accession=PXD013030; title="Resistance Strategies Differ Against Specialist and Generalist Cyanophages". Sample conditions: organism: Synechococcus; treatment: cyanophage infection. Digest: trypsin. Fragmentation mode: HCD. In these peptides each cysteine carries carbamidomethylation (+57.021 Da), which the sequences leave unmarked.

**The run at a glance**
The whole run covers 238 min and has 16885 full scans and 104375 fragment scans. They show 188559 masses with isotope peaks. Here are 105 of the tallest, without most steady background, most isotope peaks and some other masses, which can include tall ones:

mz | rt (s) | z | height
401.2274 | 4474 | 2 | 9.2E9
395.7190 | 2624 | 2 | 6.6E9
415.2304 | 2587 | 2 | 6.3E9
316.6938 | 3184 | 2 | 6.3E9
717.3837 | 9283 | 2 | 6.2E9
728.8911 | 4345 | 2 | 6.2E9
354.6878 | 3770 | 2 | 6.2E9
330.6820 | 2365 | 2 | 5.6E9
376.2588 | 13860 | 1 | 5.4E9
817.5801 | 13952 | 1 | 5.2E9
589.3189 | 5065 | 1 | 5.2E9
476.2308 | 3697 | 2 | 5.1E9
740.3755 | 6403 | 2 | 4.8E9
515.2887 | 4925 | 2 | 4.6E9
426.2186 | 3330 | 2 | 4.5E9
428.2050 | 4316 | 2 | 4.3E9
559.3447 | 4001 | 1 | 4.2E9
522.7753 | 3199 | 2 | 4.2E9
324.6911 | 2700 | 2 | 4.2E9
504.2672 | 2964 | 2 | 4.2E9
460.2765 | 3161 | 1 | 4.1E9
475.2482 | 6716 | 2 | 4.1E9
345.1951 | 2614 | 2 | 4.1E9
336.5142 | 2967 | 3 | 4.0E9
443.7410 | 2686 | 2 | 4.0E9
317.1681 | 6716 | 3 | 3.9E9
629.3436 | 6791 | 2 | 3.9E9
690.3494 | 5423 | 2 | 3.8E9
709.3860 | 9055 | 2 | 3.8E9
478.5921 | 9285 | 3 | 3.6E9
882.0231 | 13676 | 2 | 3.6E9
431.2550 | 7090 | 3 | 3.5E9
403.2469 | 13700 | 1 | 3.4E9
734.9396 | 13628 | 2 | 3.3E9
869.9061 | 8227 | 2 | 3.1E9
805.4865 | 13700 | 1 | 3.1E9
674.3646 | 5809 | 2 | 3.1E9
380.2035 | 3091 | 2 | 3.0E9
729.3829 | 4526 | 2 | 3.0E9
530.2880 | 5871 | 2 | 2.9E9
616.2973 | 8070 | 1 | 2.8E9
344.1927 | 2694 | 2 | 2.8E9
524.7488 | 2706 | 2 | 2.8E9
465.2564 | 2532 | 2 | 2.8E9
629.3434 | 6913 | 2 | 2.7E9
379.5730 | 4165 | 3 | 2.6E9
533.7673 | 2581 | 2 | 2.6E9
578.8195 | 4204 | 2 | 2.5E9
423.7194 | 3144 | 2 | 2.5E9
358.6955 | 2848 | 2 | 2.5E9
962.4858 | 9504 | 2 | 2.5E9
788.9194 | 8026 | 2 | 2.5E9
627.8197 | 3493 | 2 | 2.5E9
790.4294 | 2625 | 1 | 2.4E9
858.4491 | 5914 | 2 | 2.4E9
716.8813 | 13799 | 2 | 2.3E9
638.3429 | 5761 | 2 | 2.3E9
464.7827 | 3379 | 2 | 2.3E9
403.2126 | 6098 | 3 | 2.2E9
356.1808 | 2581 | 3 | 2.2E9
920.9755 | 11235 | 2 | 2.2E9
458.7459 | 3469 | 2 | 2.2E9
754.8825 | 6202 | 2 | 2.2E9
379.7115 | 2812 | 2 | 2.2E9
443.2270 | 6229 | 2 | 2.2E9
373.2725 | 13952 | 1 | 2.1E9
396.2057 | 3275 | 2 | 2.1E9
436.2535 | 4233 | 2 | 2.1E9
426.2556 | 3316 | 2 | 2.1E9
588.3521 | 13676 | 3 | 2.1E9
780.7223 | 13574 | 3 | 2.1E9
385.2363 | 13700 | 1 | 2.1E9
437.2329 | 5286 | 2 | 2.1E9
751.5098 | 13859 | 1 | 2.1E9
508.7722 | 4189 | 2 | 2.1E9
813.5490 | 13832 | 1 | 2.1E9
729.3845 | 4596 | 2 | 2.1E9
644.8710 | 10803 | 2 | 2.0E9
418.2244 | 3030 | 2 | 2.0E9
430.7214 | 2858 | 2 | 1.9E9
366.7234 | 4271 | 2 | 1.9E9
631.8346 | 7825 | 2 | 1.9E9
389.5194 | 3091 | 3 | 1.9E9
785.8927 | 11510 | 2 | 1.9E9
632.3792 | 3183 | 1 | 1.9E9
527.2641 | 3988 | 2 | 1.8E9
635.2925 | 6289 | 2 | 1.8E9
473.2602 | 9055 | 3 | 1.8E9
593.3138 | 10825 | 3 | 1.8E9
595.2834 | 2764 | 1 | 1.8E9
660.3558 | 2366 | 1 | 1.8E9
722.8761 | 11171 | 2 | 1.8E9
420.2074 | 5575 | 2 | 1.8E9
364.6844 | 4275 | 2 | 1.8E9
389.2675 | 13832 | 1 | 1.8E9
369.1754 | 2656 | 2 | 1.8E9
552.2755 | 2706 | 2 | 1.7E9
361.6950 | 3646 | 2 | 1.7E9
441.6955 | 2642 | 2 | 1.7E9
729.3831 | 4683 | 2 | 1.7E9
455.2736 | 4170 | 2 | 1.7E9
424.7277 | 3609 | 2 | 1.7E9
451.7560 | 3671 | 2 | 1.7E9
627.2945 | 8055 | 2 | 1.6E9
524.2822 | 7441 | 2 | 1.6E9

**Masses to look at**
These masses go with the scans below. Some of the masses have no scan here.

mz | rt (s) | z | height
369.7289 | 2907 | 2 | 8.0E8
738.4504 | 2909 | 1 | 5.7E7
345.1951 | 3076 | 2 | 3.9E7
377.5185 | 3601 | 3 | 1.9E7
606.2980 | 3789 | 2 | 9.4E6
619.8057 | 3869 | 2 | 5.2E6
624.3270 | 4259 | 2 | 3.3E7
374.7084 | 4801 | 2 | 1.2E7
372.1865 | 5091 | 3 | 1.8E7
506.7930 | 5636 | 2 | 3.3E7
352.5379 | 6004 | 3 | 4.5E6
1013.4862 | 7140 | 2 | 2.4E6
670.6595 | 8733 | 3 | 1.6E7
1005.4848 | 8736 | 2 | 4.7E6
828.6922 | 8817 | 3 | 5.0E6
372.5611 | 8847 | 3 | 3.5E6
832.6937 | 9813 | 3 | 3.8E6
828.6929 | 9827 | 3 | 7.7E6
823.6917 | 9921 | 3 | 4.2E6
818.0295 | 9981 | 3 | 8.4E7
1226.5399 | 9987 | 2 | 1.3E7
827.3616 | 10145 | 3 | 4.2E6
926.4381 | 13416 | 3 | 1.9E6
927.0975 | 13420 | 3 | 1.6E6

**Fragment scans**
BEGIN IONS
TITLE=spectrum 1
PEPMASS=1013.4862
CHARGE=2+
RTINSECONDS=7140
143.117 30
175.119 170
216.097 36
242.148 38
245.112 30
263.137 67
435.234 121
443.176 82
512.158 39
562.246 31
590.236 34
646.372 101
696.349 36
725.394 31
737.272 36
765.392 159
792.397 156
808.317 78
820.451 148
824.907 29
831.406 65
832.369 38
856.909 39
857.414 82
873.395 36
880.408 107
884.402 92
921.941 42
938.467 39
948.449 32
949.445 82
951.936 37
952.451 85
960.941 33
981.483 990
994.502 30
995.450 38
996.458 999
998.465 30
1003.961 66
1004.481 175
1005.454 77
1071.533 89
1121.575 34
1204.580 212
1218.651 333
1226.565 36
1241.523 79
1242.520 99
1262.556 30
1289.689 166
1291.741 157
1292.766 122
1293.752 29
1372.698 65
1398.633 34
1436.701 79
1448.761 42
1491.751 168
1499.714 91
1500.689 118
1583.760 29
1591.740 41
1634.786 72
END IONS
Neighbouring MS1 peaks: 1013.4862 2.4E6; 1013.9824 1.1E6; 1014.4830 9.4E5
Peak identities: 175.119 -> y1 | 435.234 -> y3 | 765.392 -> y7 | 880.408 -> y8 | 1121.575 -> y10 | 1218.651 -> y11 | 1289.689 -> y12 | 1436.701 -> y13 | 1583.760 -> y14 | 792.397 -> y14^2+ | 856.909 -> y15^2+ | 443.176 -> b4 | 590.236 -> b5 | 737.272 -> b6 | 808.317 -> b7 | 1591.740 -> b15 | 562.246 -> a5 | 981.483 -> prec-64^2+ | 1004.481 -> prec-18^2+
Best hit: SPEEFM[Oxidation]APLKDTASAPYR
P(correct): 0.99

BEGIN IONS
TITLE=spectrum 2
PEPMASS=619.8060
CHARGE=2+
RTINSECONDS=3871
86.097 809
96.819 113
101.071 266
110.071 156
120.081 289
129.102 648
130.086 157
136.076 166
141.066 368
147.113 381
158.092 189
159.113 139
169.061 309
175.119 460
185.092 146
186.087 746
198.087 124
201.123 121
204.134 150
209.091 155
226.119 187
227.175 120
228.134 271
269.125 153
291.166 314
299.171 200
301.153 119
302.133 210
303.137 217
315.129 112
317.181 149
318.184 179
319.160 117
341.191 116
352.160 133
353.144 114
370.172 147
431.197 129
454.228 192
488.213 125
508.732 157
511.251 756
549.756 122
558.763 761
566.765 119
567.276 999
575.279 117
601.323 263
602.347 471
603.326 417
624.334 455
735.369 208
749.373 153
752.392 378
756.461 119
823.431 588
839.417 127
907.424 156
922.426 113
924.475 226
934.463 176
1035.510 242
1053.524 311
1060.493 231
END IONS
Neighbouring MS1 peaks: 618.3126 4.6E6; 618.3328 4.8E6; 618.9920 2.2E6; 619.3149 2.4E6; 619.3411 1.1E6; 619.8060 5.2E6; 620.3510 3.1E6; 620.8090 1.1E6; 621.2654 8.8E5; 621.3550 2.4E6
Peak identities: 147.113 -> y1 | 291.166 -> y3 | 454.228 -> y4 | 511.251 -> y5 | 624.334 -> y6 | 752.392 -> y7 | 823.431 -> y8 | 924.475 -> y9 | 1053.524 -> y10 | 186.087 -> b2 | 315.129 -> b3 | 129.102 -> y1-18 | 130.086 -> y1-17 | 735.369 -> y7-17 | 1035.510 -> y10-18 | 575.279 -> y11-18^2+ | 169.061 -> b2-17 | 158.092 -> a2 | 299.171 -> int(QIG) | 302.133 -> int(T[Formyl]TA) | 86.097 -> imm(L/I) | 101.071 -> imm(Q) | 136.076 -> imm(Y)
Best hit: ANT[Formyl]TAQIGYGSK
P(correct): 0.85

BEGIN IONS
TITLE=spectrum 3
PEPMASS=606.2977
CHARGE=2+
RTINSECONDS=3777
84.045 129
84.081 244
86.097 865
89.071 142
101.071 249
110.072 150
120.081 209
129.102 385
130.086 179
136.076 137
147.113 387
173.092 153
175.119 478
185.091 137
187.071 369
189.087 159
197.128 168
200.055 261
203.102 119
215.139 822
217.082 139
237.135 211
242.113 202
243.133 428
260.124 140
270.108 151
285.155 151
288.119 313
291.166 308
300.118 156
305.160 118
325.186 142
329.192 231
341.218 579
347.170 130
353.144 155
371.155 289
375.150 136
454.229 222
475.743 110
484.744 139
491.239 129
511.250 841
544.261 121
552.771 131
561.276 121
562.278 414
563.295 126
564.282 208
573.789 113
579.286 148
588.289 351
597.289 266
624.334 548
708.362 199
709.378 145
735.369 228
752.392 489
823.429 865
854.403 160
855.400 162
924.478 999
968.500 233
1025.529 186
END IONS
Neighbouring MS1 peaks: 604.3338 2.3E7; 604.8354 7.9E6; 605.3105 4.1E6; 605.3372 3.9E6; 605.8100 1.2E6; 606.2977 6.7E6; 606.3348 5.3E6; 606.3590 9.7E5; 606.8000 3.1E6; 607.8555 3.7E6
Compared with scan 2, this peptide measures about 27.02 Da lighter. The peaks in common include scan 2's y1, y3, y4, y5, y6, y7, y8 and y9. Shifted by that mass: that scan's b3 to 288.119.
Peak identities: 147.113 -> y1 | 291.166 -> y3 | 454.229 -> y4 | 511.250 -> y5 | 624.334 -> y6 | 752.392 -> y7 | 823.429 -> y8 | 924.478 -> y9 | 1025.529 -> y10 | 187.071 -> b2 | 288.119 -> b3 | 129.102 -> y1-18 | 130.086 -> y1-17 | 735.369 -> y7-17 | 270.108 -> b3-18 | 371.155 -> b4-18 | 260.124 -> a3 | 597.289 -> prec-18^2+ | 173.092 -> int(TA) | 185.091 -> int(TT-18) | 189.087 -> int(N[Deamidated]T-28) | 203.102 -> int(TT) | 217.082 -> int(N[Deamidated]T) | 84.045 -> imm(Q-17) | 84.081 -> imm(K-17) | 86.097 -> imm(L/I) | 101.071 -> imm(Q) | 136.076 -> imm(Y)
Best hit: AN[Deamidated]TTAQIGYGSK
P(correct): 0.98

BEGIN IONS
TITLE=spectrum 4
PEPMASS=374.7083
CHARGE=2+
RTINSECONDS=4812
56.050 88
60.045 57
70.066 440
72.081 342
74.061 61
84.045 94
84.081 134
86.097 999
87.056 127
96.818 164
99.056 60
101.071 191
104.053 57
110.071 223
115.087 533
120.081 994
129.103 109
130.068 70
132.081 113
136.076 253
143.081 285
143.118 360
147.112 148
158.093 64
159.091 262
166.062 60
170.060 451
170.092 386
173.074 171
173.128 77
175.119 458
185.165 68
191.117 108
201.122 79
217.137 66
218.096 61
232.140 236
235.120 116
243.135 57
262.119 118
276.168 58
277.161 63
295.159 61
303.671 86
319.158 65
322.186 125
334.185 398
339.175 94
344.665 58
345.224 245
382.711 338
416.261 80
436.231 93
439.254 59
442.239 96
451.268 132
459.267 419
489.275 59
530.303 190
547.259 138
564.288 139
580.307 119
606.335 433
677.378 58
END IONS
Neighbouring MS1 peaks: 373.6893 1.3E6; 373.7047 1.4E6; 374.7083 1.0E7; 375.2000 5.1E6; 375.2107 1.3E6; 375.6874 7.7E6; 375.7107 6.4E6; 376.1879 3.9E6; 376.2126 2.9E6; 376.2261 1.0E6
Peak identities: 175.119 -> y1 | 232.140 -> y2 | 345.224 -> y3 | 459.267 -> y4 | 606.335 -> y5 | 303.671 -> y5^2+ | 677.378 -> y6 | 143.081 -> b2 | 158.093 -> y1-17 | 442.239 -> y4-17 | 295.159 -> y5-17^2+ | 115.087 -> a2 | 262.119 -> int(FN) | 86.097 -> imm(L/I) | 87.056 -> imm(N) | 120.081 -> imm(F)
Best hit: AAFNIGR
P(correct): 0.99

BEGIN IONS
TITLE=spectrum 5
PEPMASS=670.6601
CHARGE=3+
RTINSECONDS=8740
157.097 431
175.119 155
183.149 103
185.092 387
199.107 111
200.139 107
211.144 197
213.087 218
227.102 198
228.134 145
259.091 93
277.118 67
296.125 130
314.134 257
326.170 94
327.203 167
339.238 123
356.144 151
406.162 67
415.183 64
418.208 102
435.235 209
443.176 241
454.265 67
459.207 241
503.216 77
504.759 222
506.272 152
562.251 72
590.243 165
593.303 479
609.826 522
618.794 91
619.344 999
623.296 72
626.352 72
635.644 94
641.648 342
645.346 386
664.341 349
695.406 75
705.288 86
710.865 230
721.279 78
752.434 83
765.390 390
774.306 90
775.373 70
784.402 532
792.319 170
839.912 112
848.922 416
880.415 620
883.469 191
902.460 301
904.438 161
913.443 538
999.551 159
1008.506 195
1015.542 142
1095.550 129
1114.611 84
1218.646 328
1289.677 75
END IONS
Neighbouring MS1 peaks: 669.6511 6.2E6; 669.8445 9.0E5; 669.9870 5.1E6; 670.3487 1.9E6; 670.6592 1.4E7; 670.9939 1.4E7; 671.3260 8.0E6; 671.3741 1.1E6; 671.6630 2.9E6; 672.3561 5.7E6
Compared with scan 1, the neutral mass is about 16.00 Da lighter. Shared peaks include scan 1's b4, b5, y1, y3, y7, y8, y11 and y12. Shifted by that mass, divided by the ion's charge: scan 1's b6 to 721.279, b7 to 792.319, y14^2+ to 784.402, y15^2+ to 848.922.
Peak identities: 175.119 -> y1 | 435.235 -> y3 | 506.272 -> y4 | 593.303 -> y5 | 664.341 -> y6 | 765.390 -> y7 | 880.415 -> y8 | 1008.506 -> y9 | 504.759 -> y9^2+ | 1218.646 -> y11 | 609.826 -> y11^2+ | 1289.677 -> y12 | 645.346 -> y12^2+ | 710.865 -> y13^2+ | 784.402 -> y14^2+ | 848.922 -> y15^2+ | 913.443 -> y16^2+ | 641.648 -> y17^3+ | 185.092 -> b2 | 314.134 -> b3 | 443.176 -> b4 | 590.243 -> b5 | 721.279 -> b6 | 792.319 -> b7 | 623.296 -> b11^2+ | 418.208 -> y3-17 | 839.912 -> y15-18^2+ | 904.438 -> y16-18^2+ | 296.125 -> b3-18 | 774.306 -> b7-18 | 157.097 -> a2 | 415.183 -> a4 | 562.251 -> a5 | 183.149 -> int(PL-28) | 199.107 -> int(PE-28) | 211.144 -> int(PL) | 227.102 -> int(PE) | 259.091 -> int(EE) | 277.118 -> int(EF) | 339.238 -> int(PLK) | 356.144 -> int(PEE) | 406.162 -> int(EEF) | 454.265 -> int(PLKD) | 503.216 -> int(PEEF) | 626.352 -> int(PLKDTA) | 705.288 -> int(PEEFMA)
Best hit: SPEEFMAPLKDTASAPYR
P(correct): 0.99

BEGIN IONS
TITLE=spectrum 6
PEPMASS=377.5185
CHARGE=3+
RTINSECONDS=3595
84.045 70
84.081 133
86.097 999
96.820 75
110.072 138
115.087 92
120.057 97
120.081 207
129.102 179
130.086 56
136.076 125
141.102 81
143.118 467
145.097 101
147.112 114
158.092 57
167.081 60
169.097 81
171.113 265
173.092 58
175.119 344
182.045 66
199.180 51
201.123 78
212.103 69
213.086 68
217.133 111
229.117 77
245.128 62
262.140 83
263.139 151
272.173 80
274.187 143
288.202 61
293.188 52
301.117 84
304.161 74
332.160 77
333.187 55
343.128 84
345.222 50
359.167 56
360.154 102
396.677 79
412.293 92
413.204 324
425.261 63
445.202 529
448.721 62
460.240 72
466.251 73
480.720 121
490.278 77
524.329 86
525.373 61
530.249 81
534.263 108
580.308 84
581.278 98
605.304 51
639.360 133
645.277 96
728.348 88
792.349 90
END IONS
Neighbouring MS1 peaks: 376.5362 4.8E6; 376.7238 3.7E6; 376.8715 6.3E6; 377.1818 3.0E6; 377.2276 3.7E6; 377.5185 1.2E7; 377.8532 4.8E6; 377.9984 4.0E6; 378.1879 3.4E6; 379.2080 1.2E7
Peak identities: 175.119 -> y1 | 530.249 -> y4 | 645.277 -> y5 | 792.349 -> y6 | 396.677 -> y6^2+ | 445.202 -> y7^2+ | 480.720 -> y8^2+ | 171.113 -> b2 | 158.092 -> y1-17 | 466.251 -> y4-64 | 581.278 -> y5-64 | 728.348 -> y6-64 | 413.204 -> y7-64^2+ | 448.721 -> y8-64^2+ | 143.118 -> a2 | 360.154 -> int(PFD) | 110.072 -> imm(H) | 120.081 -> imm(F)
Best hit: VAAPFDHM[Oxidation]AR
P(correct): 0.95
Other candidates: VAAPFDH[Oxidation]MAR, 0.05

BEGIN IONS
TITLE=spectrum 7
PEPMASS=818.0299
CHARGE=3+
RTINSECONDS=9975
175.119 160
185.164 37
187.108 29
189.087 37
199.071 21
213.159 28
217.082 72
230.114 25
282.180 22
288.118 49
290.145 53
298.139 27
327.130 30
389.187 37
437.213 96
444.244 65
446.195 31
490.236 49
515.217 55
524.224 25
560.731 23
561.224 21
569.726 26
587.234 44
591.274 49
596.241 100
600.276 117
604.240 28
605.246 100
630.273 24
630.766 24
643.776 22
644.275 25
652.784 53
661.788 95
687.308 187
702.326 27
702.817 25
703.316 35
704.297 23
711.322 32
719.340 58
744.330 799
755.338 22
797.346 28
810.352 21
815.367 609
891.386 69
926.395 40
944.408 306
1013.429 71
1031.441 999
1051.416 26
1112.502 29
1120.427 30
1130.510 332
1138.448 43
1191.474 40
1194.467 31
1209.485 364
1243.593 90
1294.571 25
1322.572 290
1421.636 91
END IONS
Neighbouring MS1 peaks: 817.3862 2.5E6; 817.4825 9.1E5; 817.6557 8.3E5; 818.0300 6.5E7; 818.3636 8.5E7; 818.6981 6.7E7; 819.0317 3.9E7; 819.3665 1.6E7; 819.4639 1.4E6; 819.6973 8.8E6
Peak identities: 175.119 -> y1 | 290.145 -> y2 | 437.213 -> y3 | 600.276 -> y4 | 687.308 -> y5 | 744.330 -> y6 | 815.367 -> y7 | 944.408 -> y8 | 1031.441 -> y9 | 1130.510 -> y10 | 1243.593 -> y11 | 389.187 -> b3 | 490.236 -> b4 | 591.274 -> b5 | 719.340 -> b6 | 891.386 -> b8 | 446.195 -> b8^2+ | 1051.416 -> b9 | 1138.448 -> b10 | 569.726 -> b10^2+ | 1209.485 -> b11 | 605.246 -> b11^2+ | 1322.572 -> b12 | 661.788 -> b12^2+ | 1421.636 -> b13 | 711.322 -> b13^2+ | 926.395 -> y8-18 | 1013.429 -> y9-18 | 1112.502 -> y10-18 | 1120.427 -> b10-18 | 1191.474 -> b11-18 | 596.241 -> b11-18^2+ | 652.784 -> b12-18^2+ | 810.352 -> b15-18^2+ | 1294.571 -> a12 | 185.164 -> int(LV-28) | 187.108 -> int(VS) | 189.087 -> int(SE-28) | 199.071 -> int(SE-18) | 213.159 -> int(LV) | 217.082 -> int(SE) | 230.114 -> int(TQ) | 288.118 -> int(SEA)
Best hit: KMETTQGDCSALVSEAGSYFDR
P(correct): 0.99

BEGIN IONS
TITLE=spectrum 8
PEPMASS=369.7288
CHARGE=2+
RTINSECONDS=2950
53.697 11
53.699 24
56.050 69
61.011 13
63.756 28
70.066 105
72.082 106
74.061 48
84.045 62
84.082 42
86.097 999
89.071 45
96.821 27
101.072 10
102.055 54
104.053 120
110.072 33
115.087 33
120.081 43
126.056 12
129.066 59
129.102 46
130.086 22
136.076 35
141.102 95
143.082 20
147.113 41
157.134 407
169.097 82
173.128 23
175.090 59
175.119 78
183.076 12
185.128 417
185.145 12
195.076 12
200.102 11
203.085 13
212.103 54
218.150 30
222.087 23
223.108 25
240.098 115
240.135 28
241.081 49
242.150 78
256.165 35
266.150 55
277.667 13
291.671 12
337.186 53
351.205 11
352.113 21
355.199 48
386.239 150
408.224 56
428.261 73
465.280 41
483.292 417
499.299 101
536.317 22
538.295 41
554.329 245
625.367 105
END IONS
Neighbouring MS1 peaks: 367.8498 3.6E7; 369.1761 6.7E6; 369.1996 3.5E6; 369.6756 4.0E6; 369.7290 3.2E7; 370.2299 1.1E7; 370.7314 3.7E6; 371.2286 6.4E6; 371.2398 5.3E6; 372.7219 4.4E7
Peak identities: 147.113 -> y1 | 218.150 -> y2 | 386.239 -> y4 | 483.292 -> y5 | 242.150 -> y5^2+ | 554.329 -> y6 | 277.667 -> y6^2+ | 625.367 -> y7 | 185.128 -> b2 | 256.165 -> b3 | 129.102 -> y1-18 | 130.086 -> y1-17 | 157.134 -> a2 | 115.087 -> int(AA-28) | 141.102 -> int(AP-28) | 143.082 -> int(AA) | 169.097 -> int(AP) | 240.135 -> int(AAP) | 266.150 -> int(APP) | 337.186 -> int(AAPP) | 70.066 -> imm(P) | 84.082 -> imm(K-17) | 86.097 -> imm(L/I)
Best hit: LAAPPAAK
P(correct): 0.99

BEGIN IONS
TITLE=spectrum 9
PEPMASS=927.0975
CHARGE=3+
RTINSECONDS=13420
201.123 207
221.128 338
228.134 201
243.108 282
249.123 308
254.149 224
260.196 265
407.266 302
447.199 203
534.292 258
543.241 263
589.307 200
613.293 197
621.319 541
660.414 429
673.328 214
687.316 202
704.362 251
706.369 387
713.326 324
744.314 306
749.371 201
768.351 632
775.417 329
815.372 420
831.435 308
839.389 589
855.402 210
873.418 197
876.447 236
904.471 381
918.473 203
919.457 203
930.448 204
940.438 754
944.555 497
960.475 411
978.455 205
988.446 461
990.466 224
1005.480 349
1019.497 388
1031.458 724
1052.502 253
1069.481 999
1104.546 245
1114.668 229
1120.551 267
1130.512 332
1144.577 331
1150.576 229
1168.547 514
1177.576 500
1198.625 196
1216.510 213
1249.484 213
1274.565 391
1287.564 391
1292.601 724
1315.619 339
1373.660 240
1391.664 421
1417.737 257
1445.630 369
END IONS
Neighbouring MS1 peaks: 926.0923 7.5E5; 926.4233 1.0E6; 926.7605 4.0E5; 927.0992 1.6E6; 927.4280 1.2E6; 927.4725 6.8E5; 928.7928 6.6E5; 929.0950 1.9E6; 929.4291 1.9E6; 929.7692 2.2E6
Peak identities: 260.196 -> y2 | 407.266 -> y3 | 660.414 -> y6 | 904.471 -> y8 | 1019.497 -> y9 | 1120.551 -> y10 | 1177.576 -> y11 | 1292.601 -> y12 | 1391.664 -> y13 | 873.418 -> b8 | 988.446 -> b9 | 1216.510 -> b11 | 1287.564 -> b12 | 1274.565 -> y12-18 | 1373.660 -> y13-18 | 613.293 -> b6-17 | 855.402 -> b8-18 | 254.149 -> int(GPV)
Best hit: ALETSQGWDPMAVVDGTDEDGPVFLK picked at isotope +2
P(correct): 0.90

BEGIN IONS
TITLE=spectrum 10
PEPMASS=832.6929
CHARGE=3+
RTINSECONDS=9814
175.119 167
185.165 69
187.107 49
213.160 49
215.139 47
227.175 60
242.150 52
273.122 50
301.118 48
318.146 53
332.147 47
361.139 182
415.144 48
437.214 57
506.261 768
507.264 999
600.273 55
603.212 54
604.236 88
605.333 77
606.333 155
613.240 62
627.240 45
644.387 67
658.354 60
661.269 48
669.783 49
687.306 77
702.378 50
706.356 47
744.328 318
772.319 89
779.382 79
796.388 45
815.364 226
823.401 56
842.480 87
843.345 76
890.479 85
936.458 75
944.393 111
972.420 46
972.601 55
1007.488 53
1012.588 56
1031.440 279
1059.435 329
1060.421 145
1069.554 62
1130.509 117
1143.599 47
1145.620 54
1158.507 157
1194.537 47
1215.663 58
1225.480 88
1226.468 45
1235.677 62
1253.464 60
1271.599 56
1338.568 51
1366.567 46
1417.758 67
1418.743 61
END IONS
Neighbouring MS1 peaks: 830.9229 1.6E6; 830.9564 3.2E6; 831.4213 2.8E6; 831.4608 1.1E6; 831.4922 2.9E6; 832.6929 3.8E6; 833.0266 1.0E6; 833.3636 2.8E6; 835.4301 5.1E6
Peak identities: 175.119 -> y1 | 437.214 -> y3 | 600.273 -> y4 | 687.306 -> y5 | 744.328 -> y6 | 815.364 -> y7 | 944.393 -> y8 | 1059.435 -> y9 | 1158.507 -> y10 | 1271.599 -> y11 | 1225.480 -> b11 | 613.240 -> b11^2+ | 1338.568 -> b12 | 669.783 -> b12^2+ | 273.122 -> y2-17 | 604.236 -> b11-18^2+ | 661.269 -> b12-17^2+ | 332.147 -> int(ETT)
Best hit: KM[Oxidation]ETTQGDCSALVS[Formyl]EAGSYFDR
P(correct): 0.40

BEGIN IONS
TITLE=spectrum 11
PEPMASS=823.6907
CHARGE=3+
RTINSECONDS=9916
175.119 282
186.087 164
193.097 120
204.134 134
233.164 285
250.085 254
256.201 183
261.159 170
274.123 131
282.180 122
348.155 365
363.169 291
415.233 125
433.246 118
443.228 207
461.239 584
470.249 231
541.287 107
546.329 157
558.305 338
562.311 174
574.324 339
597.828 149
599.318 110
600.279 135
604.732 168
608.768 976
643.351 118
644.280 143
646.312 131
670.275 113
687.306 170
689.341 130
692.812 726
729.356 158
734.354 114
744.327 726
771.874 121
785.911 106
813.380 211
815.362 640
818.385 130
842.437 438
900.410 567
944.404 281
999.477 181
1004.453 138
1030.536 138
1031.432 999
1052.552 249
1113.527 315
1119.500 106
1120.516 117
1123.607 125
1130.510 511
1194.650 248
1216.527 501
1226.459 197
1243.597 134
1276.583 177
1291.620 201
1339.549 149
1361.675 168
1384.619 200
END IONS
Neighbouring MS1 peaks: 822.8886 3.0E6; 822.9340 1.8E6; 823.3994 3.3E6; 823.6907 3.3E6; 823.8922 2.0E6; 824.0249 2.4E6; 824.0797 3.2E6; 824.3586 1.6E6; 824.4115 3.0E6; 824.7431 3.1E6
Against scan 7, the neutral mass is about 16.98 Da heavier. The peaks in common include scan 7's y4, y5, y6, y7, y8, y9, y10 and y11. Shifted by that mass, divided by the ion's charge: scan 7's b11 to 1226.459, b12 to 1339.549, b12^2+ to 670.275.
Peak identities: 175.119 -> y1 | 600.279 -> y4 | 687.306 -> y5 | 744.327 -> y6 | 815.362 -> y7 | 944.404 -> y8 | 1031.432 -> y9 | 1130.510 -> y10 | 1243.597 -> y11 | 1226.459 -> b11 | 1339.549 -> b12 | 670.275 -> b12^2+ | 1384.619 -> y13-17 | 692.812 -> y13-17^2+ | 604.732 -> b11-18^2+
Best hit: KM[Oxidation]ETTQ[Deamidated]GDCSALVSEAGSYFDR
P(correct): 0.80

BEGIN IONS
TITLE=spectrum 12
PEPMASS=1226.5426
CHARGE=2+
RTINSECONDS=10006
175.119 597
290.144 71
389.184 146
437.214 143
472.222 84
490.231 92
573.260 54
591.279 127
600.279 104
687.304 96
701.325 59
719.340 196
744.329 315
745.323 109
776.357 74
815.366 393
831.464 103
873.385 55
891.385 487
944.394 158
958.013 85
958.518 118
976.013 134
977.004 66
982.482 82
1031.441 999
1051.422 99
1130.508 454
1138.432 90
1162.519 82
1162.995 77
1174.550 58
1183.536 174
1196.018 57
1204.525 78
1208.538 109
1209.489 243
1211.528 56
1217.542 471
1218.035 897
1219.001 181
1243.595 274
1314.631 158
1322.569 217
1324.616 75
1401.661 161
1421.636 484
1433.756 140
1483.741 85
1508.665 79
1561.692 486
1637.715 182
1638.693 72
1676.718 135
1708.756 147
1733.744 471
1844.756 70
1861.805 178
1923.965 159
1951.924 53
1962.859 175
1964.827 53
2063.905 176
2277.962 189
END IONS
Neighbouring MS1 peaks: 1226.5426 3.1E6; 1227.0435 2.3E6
The same neutral mass as scan 7, in a different charge state. Shared peaks include scan 7's y3, y4, y5, y6, y7, y9, y10 and y11.
Peak identities: 175.119 -> y1 | 290.144 -> y2 | 437.214 -> y3 | 600.279 -> y4 | 687.304 -> y5 | 744.329 -> y6 | 815.366 -> y7 | 1031.441 -> y9 | 1130.508 -> y10 | 1243.595 -> y11 | 1314.631 -> y12 | 1401.661 -> y13 | 701.325 -> y13^2+ | 1561.692 -> y14 | 1676.718 -> y15 | 1733.744 -> y16 | 1861.805 -> y17 | 1962.859 -> y18 | 2063.905 -> y19 | 389.184 -> b3 | 490.231 -> b4 | 591.279 -> b5 | 719.340 -> b6 | 776.357 -> b7 | 891.385 -> b8 | 1051.422 -> b9 | 1138.432 -> b10 | 1209.489 -> b11 | 1322.569 -> b12 | 1421.636 -> b13 | 1508.665 -> b14 | 1637.715 -> b15 | 1708.756 -> b16 | 2277.962 -> b21 | 1844.756 -> y17-17 | 472.222 -> b4-18 | 573.260 -> b5-18 | 873.385 -> b8-18 | 1217.542 -> prec-18^2+ | 1218.035 -> prec-17^2+
Best hit: KMETTQGDCSALVSEAGSYFDR
P(correct): 0.99

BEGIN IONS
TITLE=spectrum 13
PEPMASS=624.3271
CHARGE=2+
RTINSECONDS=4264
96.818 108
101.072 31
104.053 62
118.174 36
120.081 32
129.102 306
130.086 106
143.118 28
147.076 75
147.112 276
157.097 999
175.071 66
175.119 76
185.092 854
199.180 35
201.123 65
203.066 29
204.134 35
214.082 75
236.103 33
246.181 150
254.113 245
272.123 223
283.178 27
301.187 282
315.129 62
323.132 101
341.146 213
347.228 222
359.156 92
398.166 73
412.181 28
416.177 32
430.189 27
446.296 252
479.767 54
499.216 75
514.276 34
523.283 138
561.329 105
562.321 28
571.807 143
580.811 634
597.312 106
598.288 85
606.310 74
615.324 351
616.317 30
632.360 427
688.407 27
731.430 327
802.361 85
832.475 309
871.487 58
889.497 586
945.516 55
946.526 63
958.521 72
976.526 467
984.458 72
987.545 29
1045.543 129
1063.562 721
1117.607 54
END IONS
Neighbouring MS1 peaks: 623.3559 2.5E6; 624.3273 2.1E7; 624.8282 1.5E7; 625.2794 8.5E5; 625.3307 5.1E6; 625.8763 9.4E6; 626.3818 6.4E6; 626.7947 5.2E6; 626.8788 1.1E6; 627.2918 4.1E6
Peak identities: 147.112 -> y1 | 246.181 -> y2 | 347.228 -> y3 | 446.296 -> y4 | 561.329 -> y5 | 632.360 -> y6 | 731.430 -> y7 | 832.475 -> y8 | 889.497 -> y9 | 976.526 -> y10 | 1063.562 -> y11 | 580.811 -> y12^2+ | 185.092 -> b2 | 272.123 -> b3 | 359.156 -> b4 | 416.177 -> b5 | 802.361 -> b9 | 129.102 -> y1-18 | 130.086 -> y1-17 | 871.487 -> y9-18 | 958.521 -> y10-18 | 479.767 -> y10-18^2+ | 1045.543 -> y11-18 | 523.283 -> y11-18^2+ | 571.807 -> y12-18^2+ | 254.113 -> b3-18 | 341.146 -> b4-18 | 398.166 -> b5-18 | 499.216 -> b6-18 | 598.288 -> b7-18 | 984.458 -> b11-18 | 157.097 -> a2 | 615.324 -> prec-18^2+ | 147.076 -> int(SS-28) | 175.071 -> int(SS) | 201.123 -> int(TV) | 430.189 -> int(PSSGT)
Best hit: SPSSGTVADVTVK
P(correct): 0.99

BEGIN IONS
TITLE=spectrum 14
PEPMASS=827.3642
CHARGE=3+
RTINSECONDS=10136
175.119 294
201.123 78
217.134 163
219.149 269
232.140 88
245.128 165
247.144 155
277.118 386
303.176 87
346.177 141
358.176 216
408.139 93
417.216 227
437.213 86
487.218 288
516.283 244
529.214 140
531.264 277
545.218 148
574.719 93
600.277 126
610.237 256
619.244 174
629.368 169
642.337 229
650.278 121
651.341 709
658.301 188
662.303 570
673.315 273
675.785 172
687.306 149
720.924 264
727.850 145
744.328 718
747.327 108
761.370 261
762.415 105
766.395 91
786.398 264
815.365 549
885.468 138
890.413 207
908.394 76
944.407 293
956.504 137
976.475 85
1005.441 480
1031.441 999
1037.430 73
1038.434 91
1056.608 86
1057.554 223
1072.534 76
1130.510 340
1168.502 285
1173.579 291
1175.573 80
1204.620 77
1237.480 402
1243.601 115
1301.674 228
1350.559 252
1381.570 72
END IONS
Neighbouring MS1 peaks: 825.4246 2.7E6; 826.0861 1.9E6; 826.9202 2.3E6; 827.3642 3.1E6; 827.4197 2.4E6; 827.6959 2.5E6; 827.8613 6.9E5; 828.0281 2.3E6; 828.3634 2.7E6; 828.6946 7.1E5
Peak identities: 175.119 -> y1 | 437.213 -> y3 | 600.277 -> y4 | 687.306 -> y5 | 744.328 -> y6 | 815.365 -> y7 | 944.407 -> y8 | 1031.441 -> y9 | 1130.510 -> y10 | 1243.601 -> y11 | 747.327 -> b6 | 1237.480 -> b11 | 619.244 -> b11^2+ | 1350.559 -> b12 | 675.785 -> b12^2+ | 574.719 -> b10-18^2+ | 610.237 -> b11-18^2+
Best hit: KMETT[Formyl]QGDCSALVSEAGSYFDR
P(correct): 0.35
Other candidates: KMET[Formyl]TQGDCSALVSEAGSYFDR, 0.35; K[Formyl]METTQGDCSALVSEAGSYFDR, 0.10; KMETTQGDCS[Formyl]ALVSEAGSYFDR, 0.05

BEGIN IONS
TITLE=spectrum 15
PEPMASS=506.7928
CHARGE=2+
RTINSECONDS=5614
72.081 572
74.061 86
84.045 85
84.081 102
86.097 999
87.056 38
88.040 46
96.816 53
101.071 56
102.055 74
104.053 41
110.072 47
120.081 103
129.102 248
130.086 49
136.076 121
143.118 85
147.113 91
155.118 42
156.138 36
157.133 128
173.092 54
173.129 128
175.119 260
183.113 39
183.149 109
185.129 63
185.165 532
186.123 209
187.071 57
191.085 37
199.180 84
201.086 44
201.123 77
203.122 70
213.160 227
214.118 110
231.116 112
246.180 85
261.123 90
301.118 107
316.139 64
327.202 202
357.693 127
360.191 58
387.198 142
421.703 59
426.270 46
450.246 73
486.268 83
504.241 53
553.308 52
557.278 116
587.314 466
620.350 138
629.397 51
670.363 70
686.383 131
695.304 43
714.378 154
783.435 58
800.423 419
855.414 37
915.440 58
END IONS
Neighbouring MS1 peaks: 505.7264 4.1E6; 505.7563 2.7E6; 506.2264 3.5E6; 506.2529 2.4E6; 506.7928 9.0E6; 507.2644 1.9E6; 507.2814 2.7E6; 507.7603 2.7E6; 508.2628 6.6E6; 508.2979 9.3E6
Peak identities: 175.119 -> y1 | 387.198 -> y3 | 486.268 -> y4 | 587.314 -> y5 | 686.383 -> y6 | 800.423 -> y7 | 450.246 -> y8^2+ | 213.160 -> b2 | 327.202 -> b3 | 426.270 -> b4 | 185.165 -> a2 | 173.129 -> int(VT-28) | 183.113 -> int(VT-18) | 186.123 -> int(VN-28) | 201.123 -> int(VT) | 214.118 -> int(VN) | 72.081 -> imm(V) | 74.061 -> imm(T) | 86.097 -> imm(L/I) | 87.056 -> imm(N) | 88.040 -> imm(D)
Best hit: LVNVTVPDR
P(correct): 0.99

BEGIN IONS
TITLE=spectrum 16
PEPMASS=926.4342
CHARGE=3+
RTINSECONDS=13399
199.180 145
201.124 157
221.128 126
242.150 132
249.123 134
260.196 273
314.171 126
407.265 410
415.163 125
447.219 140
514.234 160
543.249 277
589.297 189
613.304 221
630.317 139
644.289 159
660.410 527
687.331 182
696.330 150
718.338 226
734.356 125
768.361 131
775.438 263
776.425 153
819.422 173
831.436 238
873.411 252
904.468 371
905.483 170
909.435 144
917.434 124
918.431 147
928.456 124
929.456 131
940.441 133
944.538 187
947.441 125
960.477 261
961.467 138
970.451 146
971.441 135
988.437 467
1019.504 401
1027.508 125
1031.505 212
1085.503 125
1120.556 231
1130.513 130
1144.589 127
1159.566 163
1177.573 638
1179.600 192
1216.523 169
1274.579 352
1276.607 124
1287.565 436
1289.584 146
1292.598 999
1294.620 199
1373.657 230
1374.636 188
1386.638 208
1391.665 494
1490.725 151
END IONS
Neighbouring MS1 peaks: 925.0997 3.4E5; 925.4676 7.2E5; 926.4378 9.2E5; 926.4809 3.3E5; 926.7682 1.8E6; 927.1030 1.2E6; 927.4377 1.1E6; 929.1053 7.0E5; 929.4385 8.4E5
Peak identities: 260.196 -> y2 | 407.265 -> y3 | 660.410 -> y6 | 775.438 -> y7 | 904.468 -> y8 | 1019.504 -> y9 | 1120.556 -> y10 | 1177.573 -> y11 | 589.297 -> y11^2+ | 1292.598 -> y12 | 1391.665 -> y13 | 696.330 -> y13^2+ | 1490.725 -> y14 | 314.171 -> b3 | 630.317 -> b6 | 687.331 -> b7 | 873.411 -> b8 | 988.437 -> b9 | 1085.503 -> b10 | 1216.523 -> b11 | 1287.565 -> b12 | 1386.638 -> b13 | 1159.566 -> y11-18 | 1274.579 -> y12-18 | 1373.657 -> y13-18 | 1374.636 -> y13-17 | 415.163 -> int(DPMA) | 613.304 -> int(PMAVVD)
Best hit: ALETSQGWDPMAVVDGTDEDGPVFLK
P(correct): 0.99

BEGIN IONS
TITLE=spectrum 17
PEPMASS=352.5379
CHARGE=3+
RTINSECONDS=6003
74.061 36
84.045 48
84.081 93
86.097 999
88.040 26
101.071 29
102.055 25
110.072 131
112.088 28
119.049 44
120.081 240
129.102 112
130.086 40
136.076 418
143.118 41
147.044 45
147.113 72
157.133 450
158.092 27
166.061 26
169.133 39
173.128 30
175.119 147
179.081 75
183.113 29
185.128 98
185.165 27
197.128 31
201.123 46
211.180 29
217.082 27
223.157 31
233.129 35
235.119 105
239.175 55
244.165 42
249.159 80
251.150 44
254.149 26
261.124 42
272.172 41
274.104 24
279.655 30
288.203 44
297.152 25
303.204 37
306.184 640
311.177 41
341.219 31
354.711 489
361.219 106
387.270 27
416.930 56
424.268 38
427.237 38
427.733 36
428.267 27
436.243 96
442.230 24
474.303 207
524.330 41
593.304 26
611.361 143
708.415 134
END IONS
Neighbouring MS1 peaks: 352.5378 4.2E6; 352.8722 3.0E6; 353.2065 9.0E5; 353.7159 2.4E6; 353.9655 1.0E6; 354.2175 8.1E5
Peak identities: 175.119 -> y1 | 361.219 -> y3 | 474.303 -> y4 | 611.361 -> y5 | 306.184 -> y5^2+ | 708.415 -> y6 | 354.711 -> y6^2+ | 436.243 -> y7^2+ | 185.128 -> b2 | 158.092 -> y1-17 | 427.733 -> y7-17^2+ | 427.237 -> b4-18 | 157.133 -> a2 | 173.128 -> int(LS-28) | 183.113 -> int(LS-18) | 201.123 -> int(LS) | 223.157 -> int(HL-28) | 233.129 -> int(YP-28) | 235.119 -> int(PH) | 251.150 -> int(HL) | 261.124 -> int(YP) | 86.097 -> imm(L/I) | 110.072 -> imm(H) | 112.088 -> imm(R-17) | 136.076 -> imm(Y)
Best hit: ALYPHLSVR
P(correct): 0.99

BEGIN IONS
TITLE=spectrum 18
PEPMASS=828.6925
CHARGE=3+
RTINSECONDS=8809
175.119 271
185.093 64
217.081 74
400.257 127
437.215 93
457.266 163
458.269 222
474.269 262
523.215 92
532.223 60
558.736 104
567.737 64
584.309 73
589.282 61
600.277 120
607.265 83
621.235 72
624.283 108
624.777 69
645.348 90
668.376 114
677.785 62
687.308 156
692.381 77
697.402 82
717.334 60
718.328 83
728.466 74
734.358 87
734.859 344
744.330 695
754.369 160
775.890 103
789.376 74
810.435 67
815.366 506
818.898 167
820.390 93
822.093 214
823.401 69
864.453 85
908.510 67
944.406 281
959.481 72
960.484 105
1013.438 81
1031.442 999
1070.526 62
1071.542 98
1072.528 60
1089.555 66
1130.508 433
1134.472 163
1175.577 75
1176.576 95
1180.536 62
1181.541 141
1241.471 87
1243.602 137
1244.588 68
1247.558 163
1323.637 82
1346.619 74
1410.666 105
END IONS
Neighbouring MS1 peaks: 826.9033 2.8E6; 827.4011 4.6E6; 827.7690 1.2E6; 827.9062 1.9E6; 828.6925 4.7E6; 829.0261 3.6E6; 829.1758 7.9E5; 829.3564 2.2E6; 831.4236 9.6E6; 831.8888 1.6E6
Peak identities: nothing assigned
Best hit: unassigned

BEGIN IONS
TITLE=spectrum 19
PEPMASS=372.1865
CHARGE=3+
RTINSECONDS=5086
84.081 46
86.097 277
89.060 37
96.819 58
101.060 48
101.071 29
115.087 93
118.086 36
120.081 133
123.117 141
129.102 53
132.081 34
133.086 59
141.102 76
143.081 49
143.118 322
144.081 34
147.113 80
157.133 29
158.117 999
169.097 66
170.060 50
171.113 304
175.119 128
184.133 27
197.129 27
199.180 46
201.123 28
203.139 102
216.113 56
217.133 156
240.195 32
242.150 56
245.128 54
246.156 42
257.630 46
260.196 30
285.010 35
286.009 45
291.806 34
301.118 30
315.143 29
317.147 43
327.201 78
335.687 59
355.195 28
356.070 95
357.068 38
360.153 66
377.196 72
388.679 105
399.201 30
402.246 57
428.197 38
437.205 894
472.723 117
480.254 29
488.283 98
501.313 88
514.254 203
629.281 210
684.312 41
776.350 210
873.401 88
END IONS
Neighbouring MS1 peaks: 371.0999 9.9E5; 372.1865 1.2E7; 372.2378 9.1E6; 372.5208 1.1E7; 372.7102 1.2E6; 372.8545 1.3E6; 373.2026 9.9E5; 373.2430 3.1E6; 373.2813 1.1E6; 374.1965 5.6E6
Compared with scan 6, this peptide measures about 16.00 Da lighter. Shared peaks include scan 6's b2 and y1. Shifted by that mass, divided by the ion's charge: that scan's y4 to 514.254, y5 to 629.281, y6 to 776.350, y6^2+ to 388.679, y7^2+ to 437.205.
Peak identities: 175.119 -> y1 | 246.156 -> y2 | 377.196 -> y3 | 514.254 -> y4 | 257.630 -> y4^2+ | 629.281 -> y5 | 315.143 -> y5^2+ | 776.350 -> y6 | 388.679 -> y6^2+ | 873.401 -> y7 | 437.205 -> y7^2+ | 291.806 -> y7^3+ | 472.723 -> y8^2+ | 171.113 -> b2 | 242.150 -> b3 | 428.197 -> y7-18^2+ | 143.118 -> a2 | 115.087 -> int(AA-28) | 141.102 -> int(AP-28) | 143.081 -> int(AA) | 169.097 -> int(AP) | 217.133 -> int(PF-28) | 245.128 -> int(PF) | 360.153 -> int(PFD) | 120.081 -> imm(F)
Best hit: VAAPFDHMAR
P(correct): 0.99

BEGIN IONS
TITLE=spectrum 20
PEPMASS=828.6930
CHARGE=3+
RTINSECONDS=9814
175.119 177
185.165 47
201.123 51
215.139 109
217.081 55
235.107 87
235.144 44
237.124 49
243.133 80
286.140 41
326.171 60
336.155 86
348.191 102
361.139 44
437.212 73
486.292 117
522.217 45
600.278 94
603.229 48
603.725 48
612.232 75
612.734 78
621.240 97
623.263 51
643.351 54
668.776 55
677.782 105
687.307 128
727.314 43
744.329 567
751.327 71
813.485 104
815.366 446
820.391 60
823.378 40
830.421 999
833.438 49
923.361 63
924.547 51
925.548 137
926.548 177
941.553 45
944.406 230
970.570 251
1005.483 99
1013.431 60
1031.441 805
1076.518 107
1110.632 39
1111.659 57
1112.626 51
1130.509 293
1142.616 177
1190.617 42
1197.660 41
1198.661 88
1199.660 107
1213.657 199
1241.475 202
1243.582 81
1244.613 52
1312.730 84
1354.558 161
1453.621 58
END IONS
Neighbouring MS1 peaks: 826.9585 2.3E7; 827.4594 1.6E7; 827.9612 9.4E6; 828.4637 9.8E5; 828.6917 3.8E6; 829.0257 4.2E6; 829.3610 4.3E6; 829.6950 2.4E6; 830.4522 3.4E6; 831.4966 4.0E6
Relative to scan 12, this peptide measures about 31.99 Da heavier. Shared peaks include scan 12's y3, y4, y5, y6, y7, y9, y10 and y11. Moved by the same mass: that scan's b4 to 522.217, b5 to 623.263, b6 to 751.327, b11 to 1241.475, b12 to 1354.558.
Peak identities: 175.119 -> y1 | 437.212 -> y3 | 600.278 -> y4 | 687.307 -> y5 | 744.329 -> y6 | 815.366 -> y7 | 944.406 -> y8 | 1031.441 -> y9 | 1130.509 -> y10 | 1243.582 -> y11 | 522.217 -> b4 | 623.263 -> b5 | 751.327 -> b6 | 1241.475 -> b11 | 621.240 -> b11^2+ | 1354.558 -> b12 | 677.782 -> b12^2+ | 1453.621 -> b13 | 727.314 -> b13^2+ | 1013.431 -> y9-18 | 612.232 -> b11-18^2+ | 612.734 -> b11-17^2+ | 668.776 -> b12-18^2+ | 217.081 -> int(SE)
Best hit: KM[Dioxidation]ETTQGDCSALVSEAGSYFDR
P(correct): 0.85

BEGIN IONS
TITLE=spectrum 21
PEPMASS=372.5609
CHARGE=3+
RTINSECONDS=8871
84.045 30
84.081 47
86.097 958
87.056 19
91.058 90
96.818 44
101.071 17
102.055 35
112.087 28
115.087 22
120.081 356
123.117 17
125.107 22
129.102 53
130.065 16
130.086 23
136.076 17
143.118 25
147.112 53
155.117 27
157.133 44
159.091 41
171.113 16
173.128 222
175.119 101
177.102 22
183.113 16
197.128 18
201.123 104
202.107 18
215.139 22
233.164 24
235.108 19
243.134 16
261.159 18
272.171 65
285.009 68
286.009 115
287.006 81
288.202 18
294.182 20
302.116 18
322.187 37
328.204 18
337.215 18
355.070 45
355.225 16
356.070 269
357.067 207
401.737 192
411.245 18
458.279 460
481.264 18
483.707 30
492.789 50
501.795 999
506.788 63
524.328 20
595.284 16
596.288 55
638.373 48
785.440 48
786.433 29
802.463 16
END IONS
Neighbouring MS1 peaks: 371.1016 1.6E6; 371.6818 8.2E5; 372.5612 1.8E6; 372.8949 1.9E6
Peak identities: 175.119 -> y1 | 272.171 -> y2 | 328.204 -> y5^2+ | 802.463 -> y6 | 401.737 -> y6^2+ | 458.279 -> y7^2+ | 501.795 -> y8^2+ | 201.123 -> b2 | 411.245 -> y3-17 | 524.328 -> y4-17 | 638.373 -> y5-17 | 785.440 -> y6-17 | 492.789 -> y8-18^2+ | 183.113 -> b2-18 | 173.128 -> a2 | 233.164 -> int(LF-28) | 261.159 -> int(LF) | 86.097 -> imm(L/I) | 87.056 -> imm(N) | 112.087 -> imm(R-17) | 120.081 -> imm(F)
Best hit: LSLFNLRPR
P(correct): 0.99

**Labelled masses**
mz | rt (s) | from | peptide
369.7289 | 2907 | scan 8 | LAAPPAAK
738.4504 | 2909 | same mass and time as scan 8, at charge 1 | LAAPPAAK
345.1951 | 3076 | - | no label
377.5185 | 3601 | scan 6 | VAAPFDHM[Oxidation]AR (site uncertain)
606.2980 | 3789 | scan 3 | AN[Deamidated]TTAQIGYGSK
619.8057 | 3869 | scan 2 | ANT[Formyl]TAQIGYGSK
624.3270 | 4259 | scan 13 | SPSSGTVADVTVK
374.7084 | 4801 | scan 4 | AAFNIGR
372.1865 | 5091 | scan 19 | VAAPFDHMAR
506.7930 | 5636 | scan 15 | LVNVTVPDR
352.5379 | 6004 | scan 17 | ALYPHLSVR
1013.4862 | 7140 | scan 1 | SPEEFM[Oxidation]APLKDTASAPYR
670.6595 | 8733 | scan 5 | SPEEFMAPLKDTASAPYR
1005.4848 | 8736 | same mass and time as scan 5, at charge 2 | SPEEFMAPLKDTASAPYR
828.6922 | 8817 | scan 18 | no label
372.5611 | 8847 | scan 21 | LSLFNLRPR
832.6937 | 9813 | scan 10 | KM[Oxidation]ETTQGDCSALVS[Formyl]EAGSYFDR (only a guess)
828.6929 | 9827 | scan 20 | KM[Dioxidation]ETTQGDCSALVSEAGSYFDR
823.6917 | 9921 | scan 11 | KM[Oxidation]ETTQ[Deamidated]GDCSALVSEAGSYFDR (uncertain)
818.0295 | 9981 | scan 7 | KMETTQGDCSALVSEAGSYFDR
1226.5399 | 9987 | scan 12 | KMETTQGDCSALVSEAGSYFDR
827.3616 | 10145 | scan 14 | KMETT[Formyl]QGDCSALVSEAGSYFDR (only a guess)
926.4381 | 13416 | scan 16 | ALETSQGWDPMAVVDGTDEDGPVFLK
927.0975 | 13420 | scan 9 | ALETSQGWDPMAVVDGTDEDGPVFLK picked at isotope +2